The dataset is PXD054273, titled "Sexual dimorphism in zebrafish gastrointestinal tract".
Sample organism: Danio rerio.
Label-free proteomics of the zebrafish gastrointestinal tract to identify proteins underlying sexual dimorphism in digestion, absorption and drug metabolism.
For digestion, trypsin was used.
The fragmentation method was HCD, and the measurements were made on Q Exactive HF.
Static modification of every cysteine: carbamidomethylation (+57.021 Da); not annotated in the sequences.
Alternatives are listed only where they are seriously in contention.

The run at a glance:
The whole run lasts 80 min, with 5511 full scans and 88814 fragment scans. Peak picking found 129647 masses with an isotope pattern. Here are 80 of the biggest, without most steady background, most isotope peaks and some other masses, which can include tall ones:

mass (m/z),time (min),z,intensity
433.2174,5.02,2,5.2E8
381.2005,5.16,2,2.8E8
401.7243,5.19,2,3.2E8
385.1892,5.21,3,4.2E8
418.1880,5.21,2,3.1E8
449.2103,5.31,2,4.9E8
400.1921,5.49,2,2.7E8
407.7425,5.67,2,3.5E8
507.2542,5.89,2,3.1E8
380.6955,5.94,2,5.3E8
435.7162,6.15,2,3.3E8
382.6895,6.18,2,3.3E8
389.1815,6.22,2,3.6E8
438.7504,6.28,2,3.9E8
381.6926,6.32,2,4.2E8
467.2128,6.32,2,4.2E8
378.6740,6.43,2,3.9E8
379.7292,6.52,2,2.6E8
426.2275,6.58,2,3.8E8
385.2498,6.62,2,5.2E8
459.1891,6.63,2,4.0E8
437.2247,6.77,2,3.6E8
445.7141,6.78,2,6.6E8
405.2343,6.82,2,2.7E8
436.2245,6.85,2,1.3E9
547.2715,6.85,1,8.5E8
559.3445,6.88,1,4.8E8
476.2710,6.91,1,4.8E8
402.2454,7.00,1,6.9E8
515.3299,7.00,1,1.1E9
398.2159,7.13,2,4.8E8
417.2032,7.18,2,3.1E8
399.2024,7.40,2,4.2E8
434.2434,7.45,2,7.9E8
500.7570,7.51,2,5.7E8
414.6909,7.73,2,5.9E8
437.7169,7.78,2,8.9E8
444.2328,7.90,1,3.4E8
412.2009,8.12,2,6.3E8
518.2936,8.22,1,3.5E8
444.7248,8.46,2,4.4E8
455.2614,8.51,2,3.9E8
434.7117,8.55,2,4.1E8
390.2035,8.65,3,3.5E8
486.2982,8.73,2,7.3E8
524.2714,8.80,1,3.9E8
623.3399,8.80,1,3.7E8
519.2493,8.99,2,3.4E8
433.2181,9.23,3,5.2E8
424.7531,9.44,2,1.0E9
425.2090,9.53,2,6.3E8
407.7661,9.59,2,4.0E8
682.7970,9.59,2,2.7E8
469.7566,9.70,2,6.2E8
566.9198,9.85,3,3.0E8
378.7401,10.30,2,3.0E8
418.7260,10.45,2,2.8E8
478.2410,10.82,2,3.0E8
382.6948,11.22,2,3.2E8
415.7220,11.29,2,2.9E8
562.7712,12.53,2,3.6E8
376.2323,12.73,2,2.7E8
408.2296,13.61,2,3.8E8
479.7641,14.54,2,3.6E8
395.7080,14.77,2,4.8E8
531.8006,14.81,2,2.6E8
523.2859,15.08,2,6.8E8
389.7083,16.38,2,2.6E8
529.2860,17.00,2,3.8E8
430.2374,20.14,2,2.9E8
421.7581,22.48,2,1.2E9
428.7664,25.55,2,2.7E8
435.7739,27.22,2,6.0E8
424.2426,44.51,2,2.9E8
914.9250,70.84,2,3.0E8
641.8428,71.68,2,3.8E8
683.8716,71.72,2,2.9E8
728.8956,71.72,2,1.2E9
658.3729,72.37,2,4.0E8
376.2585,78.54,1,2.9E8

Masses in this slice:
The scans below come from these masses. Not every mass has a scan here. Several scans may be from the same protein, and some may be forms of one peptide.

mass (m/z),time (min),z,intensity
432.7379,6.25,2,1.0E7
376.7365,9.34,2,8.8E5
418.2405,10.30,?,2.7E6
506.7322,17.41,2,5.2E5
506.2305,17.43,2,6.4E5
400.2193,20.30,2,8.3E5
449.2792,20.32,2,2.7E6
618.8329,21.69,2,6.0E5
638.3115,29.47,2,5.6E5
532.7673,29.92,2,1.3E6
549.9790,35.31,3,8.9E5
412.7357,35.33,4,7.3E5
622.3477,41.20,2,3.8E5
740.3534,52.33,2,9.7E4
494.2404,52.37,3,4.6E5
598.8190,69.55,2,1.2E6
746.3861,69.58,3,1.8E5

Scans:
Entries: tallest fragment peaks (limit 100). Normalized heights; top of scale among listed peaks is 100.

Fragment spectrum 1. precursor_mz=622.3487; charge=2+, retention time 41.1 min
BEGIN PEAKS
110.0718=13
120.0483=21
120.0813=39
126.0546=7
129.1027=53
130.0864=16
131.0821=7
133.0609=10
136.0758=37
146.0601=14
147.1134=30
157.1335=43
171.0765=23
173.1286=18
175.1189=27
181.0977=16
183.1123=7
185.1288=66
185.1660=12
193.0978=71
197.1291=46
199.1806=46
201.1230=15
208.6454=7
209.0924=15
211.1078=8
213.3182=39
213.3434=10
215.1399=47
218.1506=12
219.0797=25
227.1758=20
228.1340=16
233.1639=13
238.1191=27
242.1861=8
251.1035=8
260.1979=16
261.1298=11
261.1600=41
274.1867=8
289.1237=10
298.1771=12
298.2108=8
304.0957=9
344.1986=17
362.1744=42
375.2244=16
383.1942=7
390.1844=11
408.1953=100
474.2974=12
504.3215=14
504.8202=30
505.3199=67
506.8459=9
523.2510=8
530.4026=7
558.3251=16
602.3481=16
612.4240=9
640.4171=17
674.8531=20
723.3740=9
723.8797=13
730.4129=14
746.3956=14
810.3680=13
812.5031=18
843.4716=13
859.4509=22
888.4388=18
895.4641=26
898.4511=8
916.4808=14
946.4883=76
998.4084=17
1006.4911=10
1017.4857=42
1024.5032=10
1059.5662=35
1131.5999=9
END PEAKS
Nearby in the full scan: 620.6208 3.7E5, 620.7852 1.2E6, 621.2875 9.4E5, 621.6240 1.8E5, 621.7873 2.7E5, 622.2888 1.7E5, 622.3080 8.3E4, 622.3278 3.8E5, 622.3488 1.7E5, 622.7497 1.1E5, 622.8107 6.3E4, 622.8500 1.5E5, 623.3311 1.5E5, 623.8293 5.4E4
Assigned peaks: 147.11 -> y1; 260.20 -> y2; 375.22 -> y3; 474.30 -> y4; 602.35 -> y5; 730.41 -> y6; 859.45 -> y7; 946.49 -> y8; 1059.57 -> y9; 185.13 -> b2; 298.21 -> b3; 129.10 -> y1-H2O; 130.09 -> y1-NH3; 242.19 -> y2-H2O; 157.13 -> a2
Call: LALSEQQVDLK
Est. probability: 0.99

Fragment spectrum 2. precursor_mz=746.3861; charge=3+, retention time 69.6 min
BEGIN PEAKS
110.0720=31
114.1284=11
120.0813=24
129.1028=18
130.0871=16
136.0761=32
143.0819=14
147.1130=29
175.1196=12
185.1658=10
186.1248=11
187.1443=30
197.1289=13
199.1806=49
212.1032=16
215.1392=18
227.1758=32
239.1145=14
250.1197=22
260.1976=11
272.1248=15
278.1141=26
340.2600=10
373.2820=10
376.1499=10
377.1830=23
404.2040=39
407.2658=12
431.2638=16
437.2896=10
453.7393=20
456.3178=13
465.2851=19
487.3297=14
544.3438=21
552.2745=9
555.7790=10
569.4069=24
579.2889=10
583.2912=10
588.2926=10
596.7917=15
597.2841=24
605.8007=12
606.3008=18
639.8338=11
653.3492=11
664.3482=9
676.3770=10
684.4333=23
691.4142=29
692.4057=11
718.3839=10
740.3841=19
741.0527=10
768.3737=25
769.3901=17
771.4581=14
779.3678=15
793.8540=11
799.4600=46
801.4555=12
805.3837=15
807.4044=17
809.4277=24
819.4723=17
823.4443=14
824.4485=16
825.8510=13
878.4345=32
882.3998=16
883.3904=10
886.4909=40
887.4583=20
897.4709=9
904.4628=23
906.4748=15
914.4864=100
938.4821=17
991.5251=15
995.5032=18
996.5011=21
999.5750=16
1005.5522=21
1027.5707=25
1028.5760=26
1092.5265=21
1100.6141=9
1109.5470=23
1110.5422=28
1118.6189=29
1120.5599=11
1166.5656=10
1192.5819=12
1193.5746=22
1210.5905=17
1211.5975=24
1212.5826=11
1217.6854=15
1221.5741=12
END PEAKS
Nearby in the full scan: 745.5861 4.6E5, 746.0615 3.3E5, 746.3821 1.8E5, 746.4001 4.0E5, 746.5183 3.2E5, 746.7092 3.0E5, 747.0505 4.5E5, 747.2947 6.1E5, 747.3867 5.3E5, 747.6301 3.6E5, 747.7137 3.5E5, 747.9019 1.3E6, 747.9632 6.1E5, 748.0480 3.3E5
Assigned peaks: none
Call: no confident match

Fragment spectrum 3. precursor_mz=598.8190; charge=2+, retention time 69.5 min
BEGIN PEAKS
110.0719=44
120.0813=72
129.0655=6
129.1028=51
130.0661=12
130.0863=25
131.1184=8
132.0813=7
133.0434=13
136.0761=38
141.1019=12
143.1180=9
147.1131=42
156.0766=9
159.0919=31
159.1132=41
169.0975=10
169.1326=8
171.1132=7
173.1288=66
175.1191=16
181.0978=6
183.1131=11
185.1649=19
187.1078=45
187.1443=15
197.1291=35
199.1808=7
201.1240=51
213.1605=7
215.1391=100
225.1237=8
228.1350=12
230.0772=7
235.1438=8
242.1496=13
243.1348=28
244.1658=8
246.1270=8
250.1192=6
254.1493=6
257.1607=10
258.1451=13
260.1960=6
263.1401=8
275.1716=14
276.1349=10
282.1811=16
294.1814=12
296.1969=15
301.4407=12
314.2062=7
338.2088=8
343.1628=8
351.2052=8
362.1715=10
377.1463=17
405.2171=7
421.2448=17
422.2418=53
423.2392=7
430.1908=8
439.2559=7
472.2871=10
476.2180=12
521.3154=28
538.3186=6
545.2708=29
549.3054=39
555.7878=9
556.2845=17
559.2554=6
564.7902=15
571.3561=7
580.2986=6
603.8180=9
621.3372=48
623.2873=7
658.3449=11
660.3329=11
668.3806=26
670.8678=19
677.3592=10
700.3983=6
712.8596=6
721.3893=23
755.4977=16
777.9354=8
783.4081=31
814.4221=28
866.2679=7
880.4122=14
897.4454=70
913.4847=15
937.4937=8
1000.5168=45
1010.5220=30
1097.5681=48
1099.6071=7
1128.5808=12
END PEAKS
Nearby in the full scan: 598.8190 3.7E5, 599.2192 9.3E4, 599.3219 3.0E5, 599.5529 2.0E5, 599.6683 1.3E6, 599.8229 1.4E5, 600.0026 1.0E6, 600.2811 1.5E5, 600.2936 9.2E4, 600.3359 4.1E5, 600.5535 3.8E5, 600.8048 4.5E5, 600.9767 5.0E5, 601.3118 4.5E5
Assigned peaks: 147.11 -> y1; 275.17 -> y2; 422.24 -> y3; 521.32 -> y4; 668.38 -> y5; 783.41 -> y6; 897.45 -> y7; 1010.52 -> y8; 1097.57 -> y9; 187.11 -> b2; 129.10 -> y1-H2O; 130.09 -> y1-NH3; 257.16 -> y2-H2O; 258.15 -> y2-NH3; 405.22 -> y3-NH3; 880.41 -> y7-NH3; 169.10 -> b2-H2O; 282.18 -> b3-H2O; 159.11 -> a2; 343.16 -> internal-LND; 362.17 -> internal-DFV; 377.15 -> internal-NDF; 476.22 -> internal-NDFV; 120.08 -> imm F
Call: VSLNDFVFQK
Est. probability: 0.99
Likely interfering peptide: EILTVLQSVHQPTGFK (3+), giving 243.13 -> b2; 294.18 -> y2; 351.21 -> y3; 549.31 -> y5; 677.36 -> y6; 814.42 -> y7; 1128.58 -> y10

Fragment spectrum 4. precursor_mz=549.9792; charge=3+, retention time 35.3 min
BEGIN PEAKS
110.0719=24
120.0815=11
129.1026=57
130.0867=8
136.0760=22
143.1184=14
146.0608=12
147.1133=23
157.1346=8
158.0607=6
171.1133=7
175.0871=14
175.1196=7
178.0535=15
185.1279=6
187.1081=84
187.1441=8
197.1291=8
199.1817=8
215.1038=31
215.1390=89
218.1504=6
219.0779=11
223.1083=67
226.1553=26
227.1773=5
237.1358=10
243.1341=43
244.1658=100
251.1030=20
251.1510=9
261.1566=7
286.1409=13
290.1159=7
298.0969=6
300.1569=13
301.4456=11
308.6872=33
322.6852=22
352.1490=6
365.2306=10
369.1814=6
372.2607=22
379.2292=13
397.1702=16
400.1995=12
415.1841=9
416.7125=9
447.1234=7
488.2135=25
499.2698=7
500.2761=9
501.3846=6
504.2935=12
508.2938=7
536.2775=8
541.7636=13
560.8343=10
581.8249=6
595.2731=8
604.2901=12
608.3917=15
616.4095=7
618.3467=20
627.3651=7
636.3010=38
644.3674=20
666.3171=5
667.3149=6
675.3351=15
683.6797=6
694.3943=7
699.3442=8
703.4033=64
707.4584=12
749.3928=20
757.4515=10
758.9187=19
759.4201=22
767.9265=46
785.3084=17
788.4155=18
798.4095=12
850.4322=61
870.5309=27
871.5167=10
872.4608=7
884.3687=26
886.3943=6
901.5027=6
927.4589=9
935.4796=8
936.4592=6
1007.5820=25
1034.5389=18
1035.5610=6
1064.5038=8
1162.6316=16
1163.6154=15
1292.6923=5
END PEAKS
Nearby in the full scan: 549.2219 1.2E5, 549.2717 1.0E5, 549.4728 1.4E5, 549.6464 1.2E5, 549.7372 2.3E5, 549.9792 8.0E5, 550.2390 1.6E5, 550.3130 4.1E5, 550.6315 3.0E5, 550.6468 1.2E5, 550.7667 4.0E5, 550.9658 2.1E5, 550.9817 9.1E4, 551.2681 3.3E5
Assigned peaks: 147.11 -> y1; 244.17 -> y2; 372.26 -> y3; 608.39 -> y5; 707.46 -> y6; 870.53 -> y7; 1007.58 -> y8; 504.29 -> y8++; 560.83 -> y9++; 618.35 -> y10++; 703.40 -> y12++; 767.93 -> y13++; 243.13 -> b2; 300.16 -> b3; 129.10 -> y1-H2O; 130.09 -> y1-NH3; 226.16 -> y2-H2O; 694.39 -> y12-H2O++; 758.92 -> y13-H2O++; 759.42 -> y13-NH3++; 215.14 -> a2; 286.14 -> internal-GID; 365.23 -> internal-HVK; 400.20 -> internal-HYV; 415.18 -> internal-EGID; 499.27 -> internal-YVHV; 110.07 -> imm H; 136.08 -> imm Y
Call: IEGIDIHYVHVKPK
Est. probability: 0.99

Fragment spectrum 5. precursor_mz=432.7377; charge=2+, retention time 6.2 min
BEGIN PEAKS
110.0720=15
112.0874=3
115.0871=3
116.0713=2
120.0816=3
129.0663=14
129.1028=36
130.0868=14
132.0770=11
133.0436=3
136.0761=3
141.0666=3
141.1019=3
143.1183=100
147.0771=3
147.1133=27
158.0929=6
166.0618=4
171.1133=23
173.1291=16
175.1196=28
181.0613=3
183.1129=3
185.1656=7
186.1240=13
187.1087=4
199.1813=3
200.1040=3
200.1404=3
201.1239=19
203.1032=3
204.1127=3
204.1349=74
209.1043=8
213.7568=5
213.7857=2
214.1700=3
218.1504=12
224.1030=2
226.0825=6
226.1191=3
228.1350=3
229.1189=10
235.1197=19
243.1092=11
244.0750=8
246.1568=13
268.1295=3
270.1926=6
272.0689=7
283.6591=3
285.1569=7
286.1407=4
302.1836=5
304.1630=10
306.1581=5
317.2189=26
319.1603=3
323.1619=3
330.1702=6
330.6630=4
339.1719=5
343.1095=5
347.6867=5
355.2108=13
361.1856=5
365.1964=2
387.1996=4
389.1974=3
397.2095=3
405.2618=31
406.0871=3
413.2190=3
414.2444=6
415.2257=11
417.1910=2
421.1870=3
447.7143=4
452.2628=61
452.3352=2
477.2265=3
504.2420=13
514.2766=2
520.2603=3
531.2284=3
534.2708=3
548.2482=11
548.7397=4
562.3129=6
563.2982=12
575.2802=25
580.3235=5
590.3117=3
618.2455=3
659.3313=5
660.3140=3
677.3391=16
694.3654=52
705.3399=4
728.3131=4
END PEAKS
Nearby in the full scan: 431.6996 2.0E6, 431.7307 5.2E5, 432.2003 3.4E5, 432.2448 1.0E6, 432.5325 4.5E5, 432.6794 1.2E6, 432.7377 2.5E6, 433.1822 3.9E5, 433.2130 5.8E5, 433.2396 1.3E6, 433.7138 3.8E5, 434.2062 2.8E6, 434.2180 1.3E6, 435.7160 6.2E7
Assigned peaks: 147.11 -> y1; 218.15 -> y2; 355.21 -> y3; 452.26 -> y4; 580.32 -> y5; 694.37 -> y6; 347.69 -> y6++; 171.11 -> b2; 285.16 -> b3; 413.22 -> b4; 129.10 -> y1-H2O; 130.09 -> y1-NH3; 200.14 -> y2-H2O; 201.12 -> y2-NH3; 563.30 -> y5-NH3; 677.34 -> y6-NH3; 339.17 -> y6-NH3++; 268.13 -> b3-NH3; 143.12 -> a2; 306.16 -> internal-PHA; 110.07 -> imm H
Call: GLNQPHAK
Est. probability: 0.99

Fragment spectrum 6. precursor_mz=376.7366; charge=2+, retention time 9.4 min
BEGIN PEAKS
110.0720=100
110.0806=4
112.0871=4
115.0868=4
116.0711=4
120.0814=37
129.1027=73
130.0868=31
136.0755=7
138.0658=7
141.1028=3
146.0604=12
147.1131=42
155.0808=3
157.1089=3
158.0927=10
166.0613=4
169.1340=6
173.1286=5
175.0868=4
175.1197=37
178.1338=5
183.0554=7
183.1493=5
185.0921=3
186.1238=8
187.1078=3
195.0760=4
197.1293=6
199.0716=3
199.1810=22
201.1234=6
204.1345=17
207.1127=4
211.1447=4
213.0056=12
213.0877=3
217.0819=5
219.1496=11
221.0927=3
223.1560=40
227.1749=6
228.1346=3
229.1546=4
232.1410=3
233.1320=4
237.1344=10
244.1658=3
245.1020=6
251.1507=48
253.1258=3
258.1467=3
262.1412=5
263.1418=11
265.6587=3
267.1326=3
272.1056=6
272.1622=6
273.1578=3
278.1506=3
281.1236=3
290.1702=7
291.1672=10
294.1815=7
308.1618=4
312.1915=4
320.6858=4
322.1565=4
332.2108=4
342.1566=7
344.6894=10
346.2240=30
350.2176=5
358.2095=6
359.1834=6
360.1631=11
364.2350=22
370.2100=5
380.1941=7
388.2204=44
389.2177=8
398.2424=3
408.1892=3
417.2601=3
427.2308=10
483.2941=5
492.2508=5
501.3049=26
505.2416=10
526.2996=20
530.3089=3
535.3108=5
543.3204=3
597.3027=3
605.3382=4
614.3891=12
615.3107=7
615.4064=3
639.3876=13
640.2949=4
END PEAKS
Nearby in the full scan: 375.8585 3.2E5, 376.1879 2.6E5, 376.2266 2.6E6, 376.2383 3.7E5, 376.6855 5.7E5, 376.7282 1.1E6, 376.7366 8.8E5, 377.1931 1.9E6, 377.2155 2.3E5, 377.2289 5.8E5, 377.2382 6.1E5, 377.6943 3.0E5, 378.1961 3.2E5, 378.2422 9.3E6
Assigned peaks: 147.11 -> y1; 244.17 -> y2; 398.24 -> y4; 526.30 -> y5; 639.39 -> y6; 227.17 -> b2; 129.10 -> y1-H2O; 130.09 -> y1-NH3; 199.18 -> a2
Call: LIQPGPK
Est. probability: 0.90

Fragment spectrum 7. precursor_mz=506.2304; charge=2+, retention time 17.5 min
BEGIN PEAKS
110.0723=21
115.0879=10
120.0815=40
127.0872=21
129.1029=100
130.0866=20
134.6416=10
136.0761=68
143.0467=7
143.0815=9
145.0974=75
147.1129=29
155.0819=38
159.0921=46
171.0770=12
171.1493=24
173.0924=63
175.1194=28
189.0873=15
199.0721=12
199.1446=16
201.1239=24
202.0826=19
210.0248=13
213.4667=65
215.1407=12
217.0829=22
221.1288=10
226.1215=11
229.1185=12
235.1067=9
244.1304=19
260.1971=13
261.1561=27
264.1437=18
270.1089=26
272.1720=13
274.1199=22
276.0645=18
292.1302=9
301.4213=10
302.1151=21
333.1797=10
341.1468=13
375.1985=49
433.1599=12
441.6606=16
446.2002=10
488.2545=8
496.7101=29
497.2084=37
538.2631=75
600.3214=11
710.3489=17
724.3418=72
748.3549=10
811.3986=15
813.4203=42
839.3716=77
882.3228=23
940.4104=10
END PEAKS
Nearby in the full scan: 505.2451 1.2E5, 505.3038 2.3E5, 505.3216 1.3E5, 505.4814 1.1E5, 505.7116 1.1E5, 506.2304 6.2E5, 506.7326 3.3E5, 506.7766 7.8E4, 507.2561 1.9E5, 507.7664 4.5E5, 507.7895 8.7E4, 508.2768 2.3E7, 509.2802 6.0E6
Assigned peaks: 147.11 -> y1; 261.16 -> y2; 375.20 -> y3; 538.26 -> y4; 724.34 -> y5; 839.37 -> y6; 940.41 -> y7; 173.09 -> b2; 129.10 -> y1-H2O; 130.09 -> y1-NH3; 244.13 -> y2-NH3; 155.08 -> b2-H2O; 270.11 -> b3-H2O; 145.10 -> a2; 189.09 -> internal-TD-CO; 199.07 -> internal-TD-H2O; 217.08 -> internal-TD; 274.12 -> internal-DW-CO; 302.12 -> internal-DW; 136.08 -> imm Y; 159.09 -> imm W
Call: ATDWYNNK
Est. probability: 0.99

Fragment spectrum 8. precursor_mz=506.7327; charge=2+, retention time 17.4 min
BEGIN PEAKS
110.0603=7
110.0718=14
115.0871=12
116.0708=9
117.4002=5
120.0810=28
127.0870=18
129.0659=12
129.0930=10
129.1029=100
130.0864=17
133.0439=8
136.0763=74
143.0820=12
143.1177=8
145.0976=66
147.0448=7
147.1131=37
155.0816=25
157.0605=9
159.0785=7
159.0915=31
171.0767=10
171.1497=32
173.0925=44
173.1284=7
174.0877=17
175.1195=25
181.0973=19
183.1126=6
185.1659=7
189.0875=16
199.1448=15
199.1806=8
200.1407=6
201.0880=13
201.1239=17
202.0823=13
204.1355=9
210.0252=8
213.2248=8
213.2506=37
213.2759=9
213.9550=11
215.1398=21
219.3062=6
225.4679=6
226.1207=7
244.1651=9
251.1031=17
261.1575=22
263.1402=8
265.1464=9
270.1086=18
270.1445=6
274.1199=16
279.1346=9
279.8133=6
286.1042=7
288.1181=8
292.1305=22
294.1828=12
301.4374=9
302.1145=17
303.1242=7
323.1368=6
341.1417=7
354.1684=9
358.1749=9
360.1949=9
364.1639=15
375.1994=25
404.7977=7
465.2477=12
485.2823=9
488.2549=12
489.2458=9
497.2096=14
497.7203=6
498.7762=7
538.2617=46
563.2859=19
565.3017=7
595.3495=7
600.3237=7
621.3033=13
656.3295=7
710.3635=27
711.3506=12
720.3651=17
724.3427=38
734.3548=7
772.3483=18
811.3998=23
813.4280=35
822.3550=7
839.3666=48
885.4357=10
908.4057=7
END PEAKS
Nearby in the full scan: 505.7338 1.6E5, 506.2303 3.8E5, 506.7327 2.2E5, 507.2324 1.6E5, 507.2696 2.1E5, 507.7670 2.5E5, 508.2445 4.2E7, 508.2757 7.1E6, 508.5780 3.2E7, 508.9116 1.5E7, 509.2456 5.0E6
Assigned peaks: 147.11 -> y1; 261.16 -> y2; 375.20 -> y3; 538.26 -> y4; 724.34 -> y5; 839.37 -> y6; 173.09 -> b2; 288.12 -> b3; 129.10 -> y1-H2O; 130.09 -> y1-NH3; 358.17 -> y3-NH3; 155.08 -> b2-H2O; 270.11 -> b3-H2O; 145.10 -> a2; 497.72 -> precursor-NH3++; 136.08 -> imm Y; 159.09 -> imm W
Call: ATDWYNNK via the M+1 peak
Est. probability: 0.99

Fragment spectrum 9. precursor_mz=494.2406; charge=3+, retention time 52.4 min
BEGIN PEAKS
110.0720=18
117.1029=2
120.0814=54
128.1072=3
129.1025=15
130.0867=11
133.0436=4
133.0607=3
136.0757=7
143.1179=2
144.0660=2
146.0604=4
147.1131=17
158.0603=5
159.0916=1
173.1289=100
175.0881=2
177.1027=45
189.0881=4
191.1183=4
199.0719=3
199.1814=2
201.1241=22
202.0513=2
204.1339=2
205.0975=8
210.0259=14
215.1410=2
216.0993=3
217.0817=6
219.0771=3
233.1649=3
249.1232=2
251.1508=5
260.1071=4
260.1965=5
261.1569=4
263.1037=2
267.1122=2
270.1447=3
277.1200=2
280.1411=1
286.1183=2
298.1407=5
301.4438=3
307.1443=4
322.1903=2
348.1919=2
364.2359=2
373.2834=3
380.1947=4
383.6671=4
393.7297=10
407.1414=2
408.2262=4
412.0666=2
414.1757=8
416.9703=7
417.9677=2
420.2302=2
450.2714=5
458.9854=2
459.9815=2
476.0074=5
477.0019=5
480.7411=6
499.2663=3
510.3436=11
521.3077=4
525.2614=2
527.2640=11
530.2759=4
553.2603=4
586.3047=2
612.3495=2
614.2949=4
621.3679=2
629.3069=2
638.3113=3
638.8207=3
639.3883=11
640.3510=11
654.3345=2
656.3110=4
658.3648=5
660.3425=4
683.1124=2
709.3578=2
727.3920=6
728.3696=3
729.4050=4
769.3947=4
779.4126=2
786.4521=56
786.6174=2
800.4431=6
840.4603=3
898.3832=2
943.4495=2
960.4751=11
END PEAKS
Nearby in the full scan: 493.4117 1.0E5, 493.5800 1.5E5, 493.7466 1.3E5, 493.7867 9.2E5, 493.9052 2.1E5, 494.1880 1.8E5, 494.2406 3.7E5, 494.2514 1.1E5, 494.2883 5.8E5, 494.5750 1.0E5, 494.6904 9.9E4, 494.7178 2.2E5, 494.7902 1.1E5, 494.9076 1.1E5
Assigned peaks: 147.11 -> y1; 261.16 -> y2; 408.23 -> y3; 521.31 -> y4; 658.36 -> y5; 729.41 -> y6; 800.44 -> y7; 960.48 -> y8; 480.74 -> y8++; 530.28 -> y9++; 638.31 -> y11++; 205.10 -> b2; 129.10 -> y1-H2O; 130.09 -> y1-NH3; 943.45 -> y8-NH3; 629.31 -> y11-H2O++; 177.10 -> a2; 280.14 -> internal-AAH; 322.19 -> internal-AHI; 110.07 -> imm H; 120.08 -> imm F; 133.04 -> imm C(cam)
Call: GFDTVCAAHIFNK via the M+1 peak
Est. probability: 0.99

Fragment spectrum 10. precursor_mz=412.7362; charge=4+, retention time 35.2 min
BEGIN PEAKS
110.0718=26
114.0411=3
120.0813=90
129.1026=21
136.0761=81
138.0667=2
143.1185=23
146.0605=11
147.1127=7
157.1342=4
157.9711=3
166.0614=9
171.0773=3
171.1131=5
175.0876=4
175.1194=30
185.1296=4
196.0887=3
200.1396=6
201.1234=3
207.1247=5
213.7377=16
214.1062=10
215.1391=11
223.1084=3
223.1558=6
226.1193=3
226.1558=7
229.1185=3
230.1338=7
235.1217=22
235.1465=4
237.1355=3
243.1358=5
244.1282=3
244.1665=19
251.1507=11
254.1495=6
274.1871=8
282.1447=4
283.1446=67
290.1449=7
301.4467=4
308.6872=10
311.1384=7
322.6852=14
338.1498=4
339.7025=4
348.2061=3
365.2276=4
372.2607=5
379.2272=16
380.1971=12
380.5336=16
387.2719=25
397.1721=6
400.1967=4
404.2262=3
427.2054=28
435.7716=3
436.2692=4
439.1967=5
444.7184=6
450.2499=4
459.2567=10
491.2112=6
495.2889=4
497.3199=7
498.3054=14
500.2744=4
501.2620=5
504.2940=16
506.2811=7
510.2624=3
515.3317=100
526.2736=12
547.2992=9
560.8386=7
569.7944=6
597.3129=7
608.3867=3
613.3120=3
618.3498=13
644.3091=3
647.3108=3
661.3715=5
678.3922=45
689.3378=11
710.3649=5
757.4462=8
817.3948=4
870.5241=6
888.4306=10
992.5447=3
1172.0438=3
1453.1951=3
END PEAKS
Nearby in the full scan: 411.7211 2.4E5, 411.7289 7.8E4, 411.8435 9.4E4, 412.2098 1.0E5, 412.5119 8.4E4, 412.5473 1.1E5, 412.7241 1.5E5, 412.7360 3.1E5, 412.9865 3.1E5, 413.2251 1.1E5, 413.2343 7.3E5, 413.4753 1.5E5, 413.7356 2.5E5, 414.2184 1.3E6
Same neutral mass as scan 4, at another charge and at about the same time. Recurring here: scan 4's y1, y2, y3, y5, y7, y8++, y9++ and y10++.
Assigned peaks: 147.11 -> y1; 244.17 -> y2; 372.26 -> y3; 608.39 -> y5; 870.52 -> y7; 435.77 -> y7++; 504.29 -> y8++; 560.84 -> y9++; 618.35 -> y10++; 243.14 -> b2; 129.10 -> y1-H2O; 226.16 -> y2-H2O; 282.14 -> b3-H2O; 510.26 -> b5-H2O; 215.14 -> a2; 110.07 -> imm H; 136.08 -> imm Y; 436.27 -> y7++ iso1
Call: IEGIDIHYVHVKPK
Est. probability: 0.99

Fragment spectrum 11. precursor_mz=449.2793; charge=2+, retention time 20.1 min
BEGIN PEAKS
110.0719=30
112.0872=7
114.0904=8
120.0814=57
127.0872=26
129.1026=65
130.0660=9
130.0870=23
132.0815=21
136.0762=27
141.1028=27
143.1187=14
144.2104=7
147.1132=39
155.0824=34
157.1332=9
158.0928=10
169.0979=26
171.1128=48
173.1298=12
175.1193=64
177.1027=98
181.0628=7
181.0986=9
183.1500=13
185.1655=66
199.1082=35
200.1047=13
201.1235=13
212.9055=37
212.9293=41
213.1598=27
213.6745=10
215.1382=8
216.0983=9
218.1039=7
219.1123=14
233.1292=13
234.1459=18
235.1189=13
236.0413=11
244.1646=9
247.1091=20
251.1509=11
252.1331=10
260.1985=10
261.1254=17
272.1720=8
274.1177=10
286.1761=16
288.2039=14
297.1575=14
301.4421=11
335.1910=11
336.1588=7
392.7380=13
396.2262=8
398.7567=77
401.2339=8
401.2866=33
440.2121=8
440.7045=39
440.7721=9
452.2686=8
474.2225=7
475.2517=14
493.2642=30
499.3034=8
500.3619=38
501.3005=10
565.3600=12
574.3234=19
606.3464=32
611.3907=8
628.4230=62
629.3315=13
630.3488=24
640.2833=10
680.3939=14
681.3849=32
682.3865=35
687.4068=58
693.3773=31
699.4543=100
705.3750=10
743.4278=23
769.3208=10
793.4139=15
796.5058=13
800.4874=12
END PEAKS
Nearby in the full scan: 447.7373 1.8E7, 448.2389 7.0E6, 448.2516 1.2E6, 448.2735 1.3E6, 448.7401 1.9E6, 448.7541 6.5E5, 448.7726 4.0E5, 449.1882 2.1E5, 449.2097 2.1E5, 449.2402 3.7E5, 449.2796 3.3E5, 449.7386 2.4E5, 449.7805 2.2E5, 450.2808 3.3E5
Assigned peaks: 175.12 -> y1; 288.20 -> y2; 401.29 -> y3; 500.36 -> y4; 699.45 -> y6; 796.51 -> y7; 398.76 -> y7++; 199.11 -> b2; 158.09 -> y1-NH3; 611.39 -> y5-NH3; 181.10 -> b2-H2O; 252.13 -> b3-H2O; 171.11 -> a2; 440.77 -> precursor-NH3++; 297.16 -> internal-PAQ; 396.23 -> internal-PAQV; 112.09 -> imm R-NH3
Call: TPAQVIIR
Est. probability: 0.95
Next best: TPAQVLLR, 0.05
The I/L forms fit the peaks equally well.

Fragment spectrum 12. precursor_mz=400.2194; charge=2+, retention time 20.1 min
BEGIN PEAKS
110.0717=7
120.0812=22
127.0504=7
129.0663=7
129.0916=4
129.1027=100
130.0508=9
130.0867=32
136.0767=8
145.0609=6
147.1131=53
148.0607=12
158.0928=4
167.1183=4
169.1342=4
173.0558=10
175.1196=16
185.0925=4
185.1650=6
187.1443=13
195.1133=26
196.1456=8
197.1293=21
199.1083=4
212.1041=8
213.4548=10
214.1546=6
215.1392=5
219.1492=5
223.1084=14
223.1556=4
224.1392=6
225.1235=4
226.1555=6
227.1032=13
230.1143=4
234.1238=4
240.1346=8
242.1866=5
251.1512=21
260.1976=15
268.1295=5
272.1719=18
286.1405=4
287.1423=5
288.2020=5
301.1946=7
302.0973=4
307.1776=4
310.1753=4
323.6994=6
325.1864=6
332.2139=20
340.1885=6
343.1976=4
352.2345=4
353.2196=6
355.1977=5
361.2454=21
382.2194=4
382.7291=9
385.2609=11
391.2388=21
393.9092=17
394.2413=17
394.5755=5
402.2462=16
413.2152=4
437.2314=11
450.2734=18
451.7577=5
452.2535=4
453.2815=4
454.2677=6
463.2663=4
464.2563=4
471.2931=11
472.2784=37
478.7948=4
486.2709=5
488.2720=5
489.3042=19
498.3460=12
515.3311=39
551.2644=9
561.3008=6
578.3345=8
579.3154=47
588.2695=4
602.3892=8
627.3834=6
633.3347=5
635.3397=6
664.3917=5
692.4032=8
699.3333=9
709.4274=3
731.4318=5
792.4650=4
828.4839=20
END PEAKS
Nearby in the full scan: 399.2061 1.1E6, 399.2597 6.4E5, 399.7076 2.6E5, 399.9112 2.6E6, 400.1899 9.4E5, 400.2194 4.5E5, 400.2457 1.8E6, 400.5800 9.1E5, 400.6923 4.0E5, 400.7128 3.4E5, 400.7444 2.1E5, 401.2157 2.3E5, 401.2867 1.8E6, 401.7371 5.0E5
Assigned peaks: 175.12 -> y1; 272.17 -> y2; 385.26 -> y3; 498.35 -> y4; 627.38 -> y5; 173.06 -> b2; 302.10 -> b3; 158.09 -> y1-NH3; 145.06 -> a2
Call: GDELIPR
Est. probability: 0.55
Next best: something else, 0.45

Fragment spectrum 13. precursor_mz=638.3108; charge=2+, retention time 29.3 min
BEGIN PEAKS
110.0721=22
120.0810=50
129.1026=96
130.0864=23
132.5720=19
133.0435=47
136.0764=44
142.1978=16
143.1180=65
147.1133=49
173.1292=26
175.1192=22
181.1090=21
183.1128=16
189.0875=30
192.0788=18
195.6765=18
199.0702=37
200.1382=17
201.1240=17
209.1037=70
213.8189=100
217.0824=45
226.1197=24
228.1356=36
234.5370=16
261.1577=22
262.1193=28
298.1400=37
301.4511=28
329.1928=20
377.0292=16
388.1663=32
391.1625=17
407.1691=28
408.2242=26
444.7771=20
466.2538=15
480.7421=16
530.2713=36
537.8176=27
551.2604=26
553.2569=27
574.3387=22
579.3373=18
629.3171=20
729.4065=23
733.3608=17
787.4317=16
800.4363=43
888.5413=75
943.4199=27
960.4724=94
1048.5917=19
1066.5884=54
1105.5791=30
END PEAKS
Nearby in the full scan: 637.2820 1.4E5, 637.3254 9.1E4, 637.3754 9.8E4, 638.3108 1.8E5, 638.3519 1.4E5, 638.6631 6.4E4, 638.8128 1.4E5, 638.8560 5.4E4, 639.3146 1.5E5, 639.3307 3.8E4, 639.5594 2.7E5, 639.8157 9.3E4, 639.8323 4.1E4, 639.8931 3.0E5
Assigned peaks: 147.11 -> y1; 261.16 -> y2; 408.22 -> y3; 729.41 -> y6; 800.44 -> y7; 960.47 -> y8; 480.74 -> y8++; 530.27 -> y9++; 217.08 -> b2; 129.10 -> y1-H2O; 130.09 -> y1-NH3; 199.07 -> b2-H2O; 298.14 -> b3-H2O; 189.09 -> a2; 110.07 -> imm H; 120.08 -> imm F; 133.04 -> imm C(cam)
Call: DTVCAAHIFNK
Est. probability: 0.99

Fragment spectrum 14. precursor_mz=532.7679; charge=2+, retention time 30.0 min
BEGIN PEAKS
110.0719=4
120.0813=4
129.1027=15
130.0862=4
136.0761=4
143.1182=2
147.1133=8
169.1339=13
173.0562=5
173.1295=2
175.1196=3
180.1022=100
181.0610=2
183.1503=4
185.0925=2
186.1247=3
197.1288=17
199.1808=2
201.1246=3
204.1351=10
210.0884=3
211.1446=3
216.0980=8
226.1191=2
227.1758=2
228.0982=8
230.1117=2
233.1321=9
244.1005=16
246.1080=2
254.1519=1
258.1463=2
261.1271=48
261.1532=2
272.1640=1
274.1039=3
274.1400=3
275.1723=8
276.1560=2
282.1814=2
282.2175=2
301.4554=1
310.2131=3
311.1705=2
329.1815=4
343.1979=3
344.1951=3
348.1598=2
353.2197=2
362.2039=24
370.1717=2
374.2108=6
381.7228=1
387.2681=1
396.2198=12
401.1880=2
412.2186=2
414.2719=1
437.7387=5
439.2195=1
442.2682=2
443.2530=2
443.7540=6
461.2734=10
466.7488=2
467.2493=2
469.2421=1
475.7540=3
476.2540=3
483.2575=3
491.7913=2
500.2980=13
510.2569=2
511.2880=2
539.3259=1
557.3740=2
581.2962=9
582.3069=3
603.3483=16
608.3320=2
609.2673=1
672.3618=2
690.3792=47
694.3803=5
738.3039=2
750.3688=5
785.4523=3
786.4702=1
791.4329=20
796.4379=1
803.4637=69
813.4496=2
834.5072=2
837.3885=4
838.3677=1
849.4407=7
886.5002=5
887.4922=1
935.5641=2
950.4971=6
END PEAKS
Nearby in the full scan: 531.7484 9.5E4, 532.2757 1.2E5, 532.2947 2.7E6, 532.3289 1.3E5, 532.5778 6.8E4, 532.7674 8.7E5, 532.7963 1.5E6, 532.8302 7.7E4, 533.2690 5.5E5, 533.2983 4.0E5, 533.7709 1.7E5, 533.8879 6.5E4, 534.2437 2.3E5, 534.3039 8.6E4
Assigned peaks: 147.11 -> y1; 276.16 -> y2; 750.37 -> y6; 849.44 -> y7; 216.10 -> b2; 129.10 -> y1-H2O; 130.09 -> y1-NH3; 258.15 -> y2-H2O
Call: SQVTELMEK
Est. probability: 0.30
Next best: something else, 0.70
Likely interfering peptide: LM[Oxidation]LSAAVSAGK (2+), giving 204.14 -> y2; 261.13 -> b2; 275.17 -> y3; 362.20 -> y4; 374.21 -> b3; 461.27 -> y5; 603.35 -> y7; 690.38 -> y8; 803.46 -> y9; 950.50 -> y10

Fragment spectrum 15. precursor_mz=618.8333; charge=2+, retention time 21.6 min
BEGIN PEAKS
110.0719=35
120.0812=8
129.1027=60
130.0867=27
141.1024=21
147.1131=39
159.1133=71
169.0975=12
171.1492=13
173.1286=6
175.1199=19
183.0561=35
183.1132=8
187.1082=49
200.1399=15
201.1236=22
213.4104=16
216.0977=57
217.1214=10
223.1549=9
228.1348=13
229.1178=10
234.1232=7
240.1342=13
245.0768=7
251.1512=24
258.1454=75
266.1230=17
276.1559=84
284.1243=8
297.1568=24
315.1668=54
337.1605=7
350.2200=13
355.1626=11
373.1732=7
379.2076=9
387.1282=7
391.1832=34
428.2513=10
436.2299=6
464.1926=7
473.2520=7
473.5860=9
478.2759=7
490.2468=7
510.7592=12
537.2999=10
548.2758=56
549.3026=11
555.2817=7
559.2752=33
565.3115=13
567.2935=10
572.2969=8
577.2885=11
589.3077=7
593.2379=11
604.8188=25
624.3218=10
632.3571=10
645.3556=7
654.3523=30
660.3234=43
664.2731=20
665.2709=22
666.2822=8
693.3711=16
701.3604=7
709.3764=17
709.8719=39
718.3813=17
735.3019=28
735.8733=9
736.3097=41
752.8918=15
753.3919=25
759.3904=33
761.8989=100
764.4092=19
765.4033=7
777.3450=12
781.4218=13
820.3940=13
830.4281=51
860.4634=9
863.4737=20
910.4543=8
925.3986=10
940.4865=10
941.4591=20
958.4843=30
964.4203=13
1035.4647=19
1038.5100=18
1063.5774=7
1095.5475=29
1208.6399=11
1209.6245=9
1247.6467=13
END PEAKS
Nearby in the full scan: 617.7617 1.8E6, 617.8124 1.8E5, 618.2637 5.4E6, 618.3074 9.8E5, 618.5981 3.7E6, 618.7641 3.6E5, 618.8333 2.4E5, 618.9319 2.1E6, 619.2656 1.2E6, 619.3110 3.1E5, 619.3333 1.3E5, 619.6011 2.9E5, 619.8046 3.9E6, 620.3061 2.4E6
Assigned peaks: 175.12 -> y1; 567.29 -> y4; 781.42 -> y6; 910.45 -> y7; 1038.51 -> y8; 510.76 -> y8-H2O++; 171.15 -> a2
Call: VVQETIQYTR
Est. probability: 0.90

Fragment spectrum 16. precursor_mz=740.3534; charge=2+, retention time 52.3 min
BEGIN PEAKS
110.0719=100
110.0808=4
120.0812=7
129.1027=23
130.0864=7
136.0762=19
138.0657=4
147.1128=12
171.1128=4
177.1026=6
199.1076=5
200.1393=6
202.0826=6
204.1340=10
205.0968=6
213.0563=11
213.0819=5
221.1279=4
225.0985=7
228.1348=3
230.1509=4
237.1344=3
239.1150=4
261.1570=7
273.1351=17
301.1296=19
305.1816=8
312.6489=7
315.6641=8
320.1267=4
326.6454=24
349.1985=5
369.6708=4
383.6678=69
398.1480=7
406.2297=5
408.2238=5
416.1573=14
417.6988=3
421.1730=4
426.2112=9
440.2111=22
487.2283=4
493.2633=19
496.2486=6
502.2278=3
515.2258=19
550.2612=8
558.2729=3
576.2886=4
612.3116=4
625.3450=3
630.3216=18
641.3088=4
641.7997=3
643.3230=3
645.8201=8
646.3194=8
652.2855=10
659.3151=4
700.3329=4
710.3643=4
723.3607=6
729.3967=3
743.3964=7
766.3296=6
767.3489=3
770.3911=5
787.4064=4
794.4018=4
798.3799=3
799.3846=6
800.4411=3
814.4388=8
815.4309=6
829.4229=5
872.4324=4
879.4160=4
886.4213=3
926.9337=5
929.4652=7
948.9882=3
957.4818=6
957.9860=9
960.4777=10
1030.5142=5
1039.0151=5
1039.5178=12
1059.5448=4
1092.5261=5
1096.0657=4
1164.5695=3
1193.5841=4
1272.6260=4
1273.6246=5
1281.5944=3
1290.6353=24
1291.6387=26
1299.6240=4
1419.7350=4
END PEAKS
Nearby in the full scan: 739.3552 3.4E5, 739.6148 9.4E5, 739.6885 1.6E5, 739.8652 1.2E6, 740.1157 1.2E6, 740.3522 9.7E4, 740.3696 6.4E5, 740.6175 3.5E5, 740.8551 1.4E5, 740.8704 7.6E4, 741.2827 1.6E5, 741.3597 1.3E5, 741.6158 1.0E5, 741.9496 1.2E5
Relative to scan 13, this peptide measures about 204.09 Da heavier. The peaks in common include scan 13's y1, y2, y3, y6, y7 and y8. Moved by the same mass: scan 13's b2 to 421.17 (b4 here).
Assigned peaks: 147.11 -> y1; 261.16 -> y2; 408.22 -> y3; 729.40 -> y6; 800.44 -> y7; 960.48 -> y8; 1059.54 -> y9; 205.10 -> b2; 320.13 -> b3; 421.17 -> b4; 129.10 -> y1-H2O; 130.09 -> y1-NH3; 502.23 -> b5-H2O; 177.10 -> a2; 110.07 -> imm H; 120.08 -> imm F
Call: GFDTVCAAHIFNK
Est. probability: 0.99
Likely interfering peptide: HYDVHNLYGLSHTKPTYDALHSTTGK (4+), giving 204.13 -> y2; 301.13 -> b2; 305.18 -> y3; 406.23 -> y4; 416.16 -> b3; 493.26 -> y5; 515.23 -> b4; 630.32 -> y6; 652.29 -> b5; 766.33 -> b6; 814.44 -> y8; 879.42 -> b7; 929.47 -> y9; 1193.58 -> y11; 1290.64 -> y12

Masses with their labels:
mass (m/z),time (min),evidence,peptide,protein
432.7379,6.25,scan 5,GLNQPHAK,ephx1
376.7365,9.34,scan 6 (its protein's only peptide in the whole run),LIQPGPK,swap70b (rests on one peptide)
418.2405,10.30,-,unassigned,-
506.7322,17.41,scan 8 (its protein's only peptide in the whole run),ATDWYNNK via the M+1 peak,tmt1a.2 (rests on one peptide)
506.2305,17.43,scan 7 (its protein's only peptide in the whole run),ATDWYNNK,tmt1a.2 (rests on one peptide)
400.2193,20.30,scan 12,GDELIPR (uncertain),"akr1a1a, if the peptide is right"
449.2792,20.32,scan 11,TPAQVIIR,akr1a1a
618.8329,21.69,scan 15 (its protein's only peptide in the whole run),VVQETIQYTR,Zgc:85777 (Q6NWF0) (rests on one peptide)
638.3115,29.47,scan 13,DTVCAAHIFNK,ephx1
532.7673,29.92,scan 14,SQVTELMEK (only a guess),"Uncharacterized protein LOC406638 (A0AC36K8S0), if the peptide is right"
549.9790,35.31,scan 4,IEGIDIHYVHVKPK,ephx1
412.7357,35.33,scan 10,IEGIDIHYVHVKPK,ephx1
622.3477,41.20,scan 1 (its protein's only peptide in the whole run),LALSEQQVDLK,tbc1d13 (rests on one peptide)
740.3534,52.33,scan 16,GFDTVCAAHIFNK,ephx1
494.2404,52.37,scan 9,GFDTVCAAHIFNK via the M+1 peak,ephx1
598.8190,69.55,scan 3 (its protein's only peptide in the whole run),VSLNDFVFQK,prkcdb (rests on one peptide)
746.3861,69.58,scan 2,unassigned,-

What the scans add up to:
- Scans 4, 5, 9, 10, 13 and 16: 4 peptides of Epoxide hydrolase (ephx1, Q7ZVB4). These scans cover residues 120-133, 195-207 and 380-387 of its 456 residues.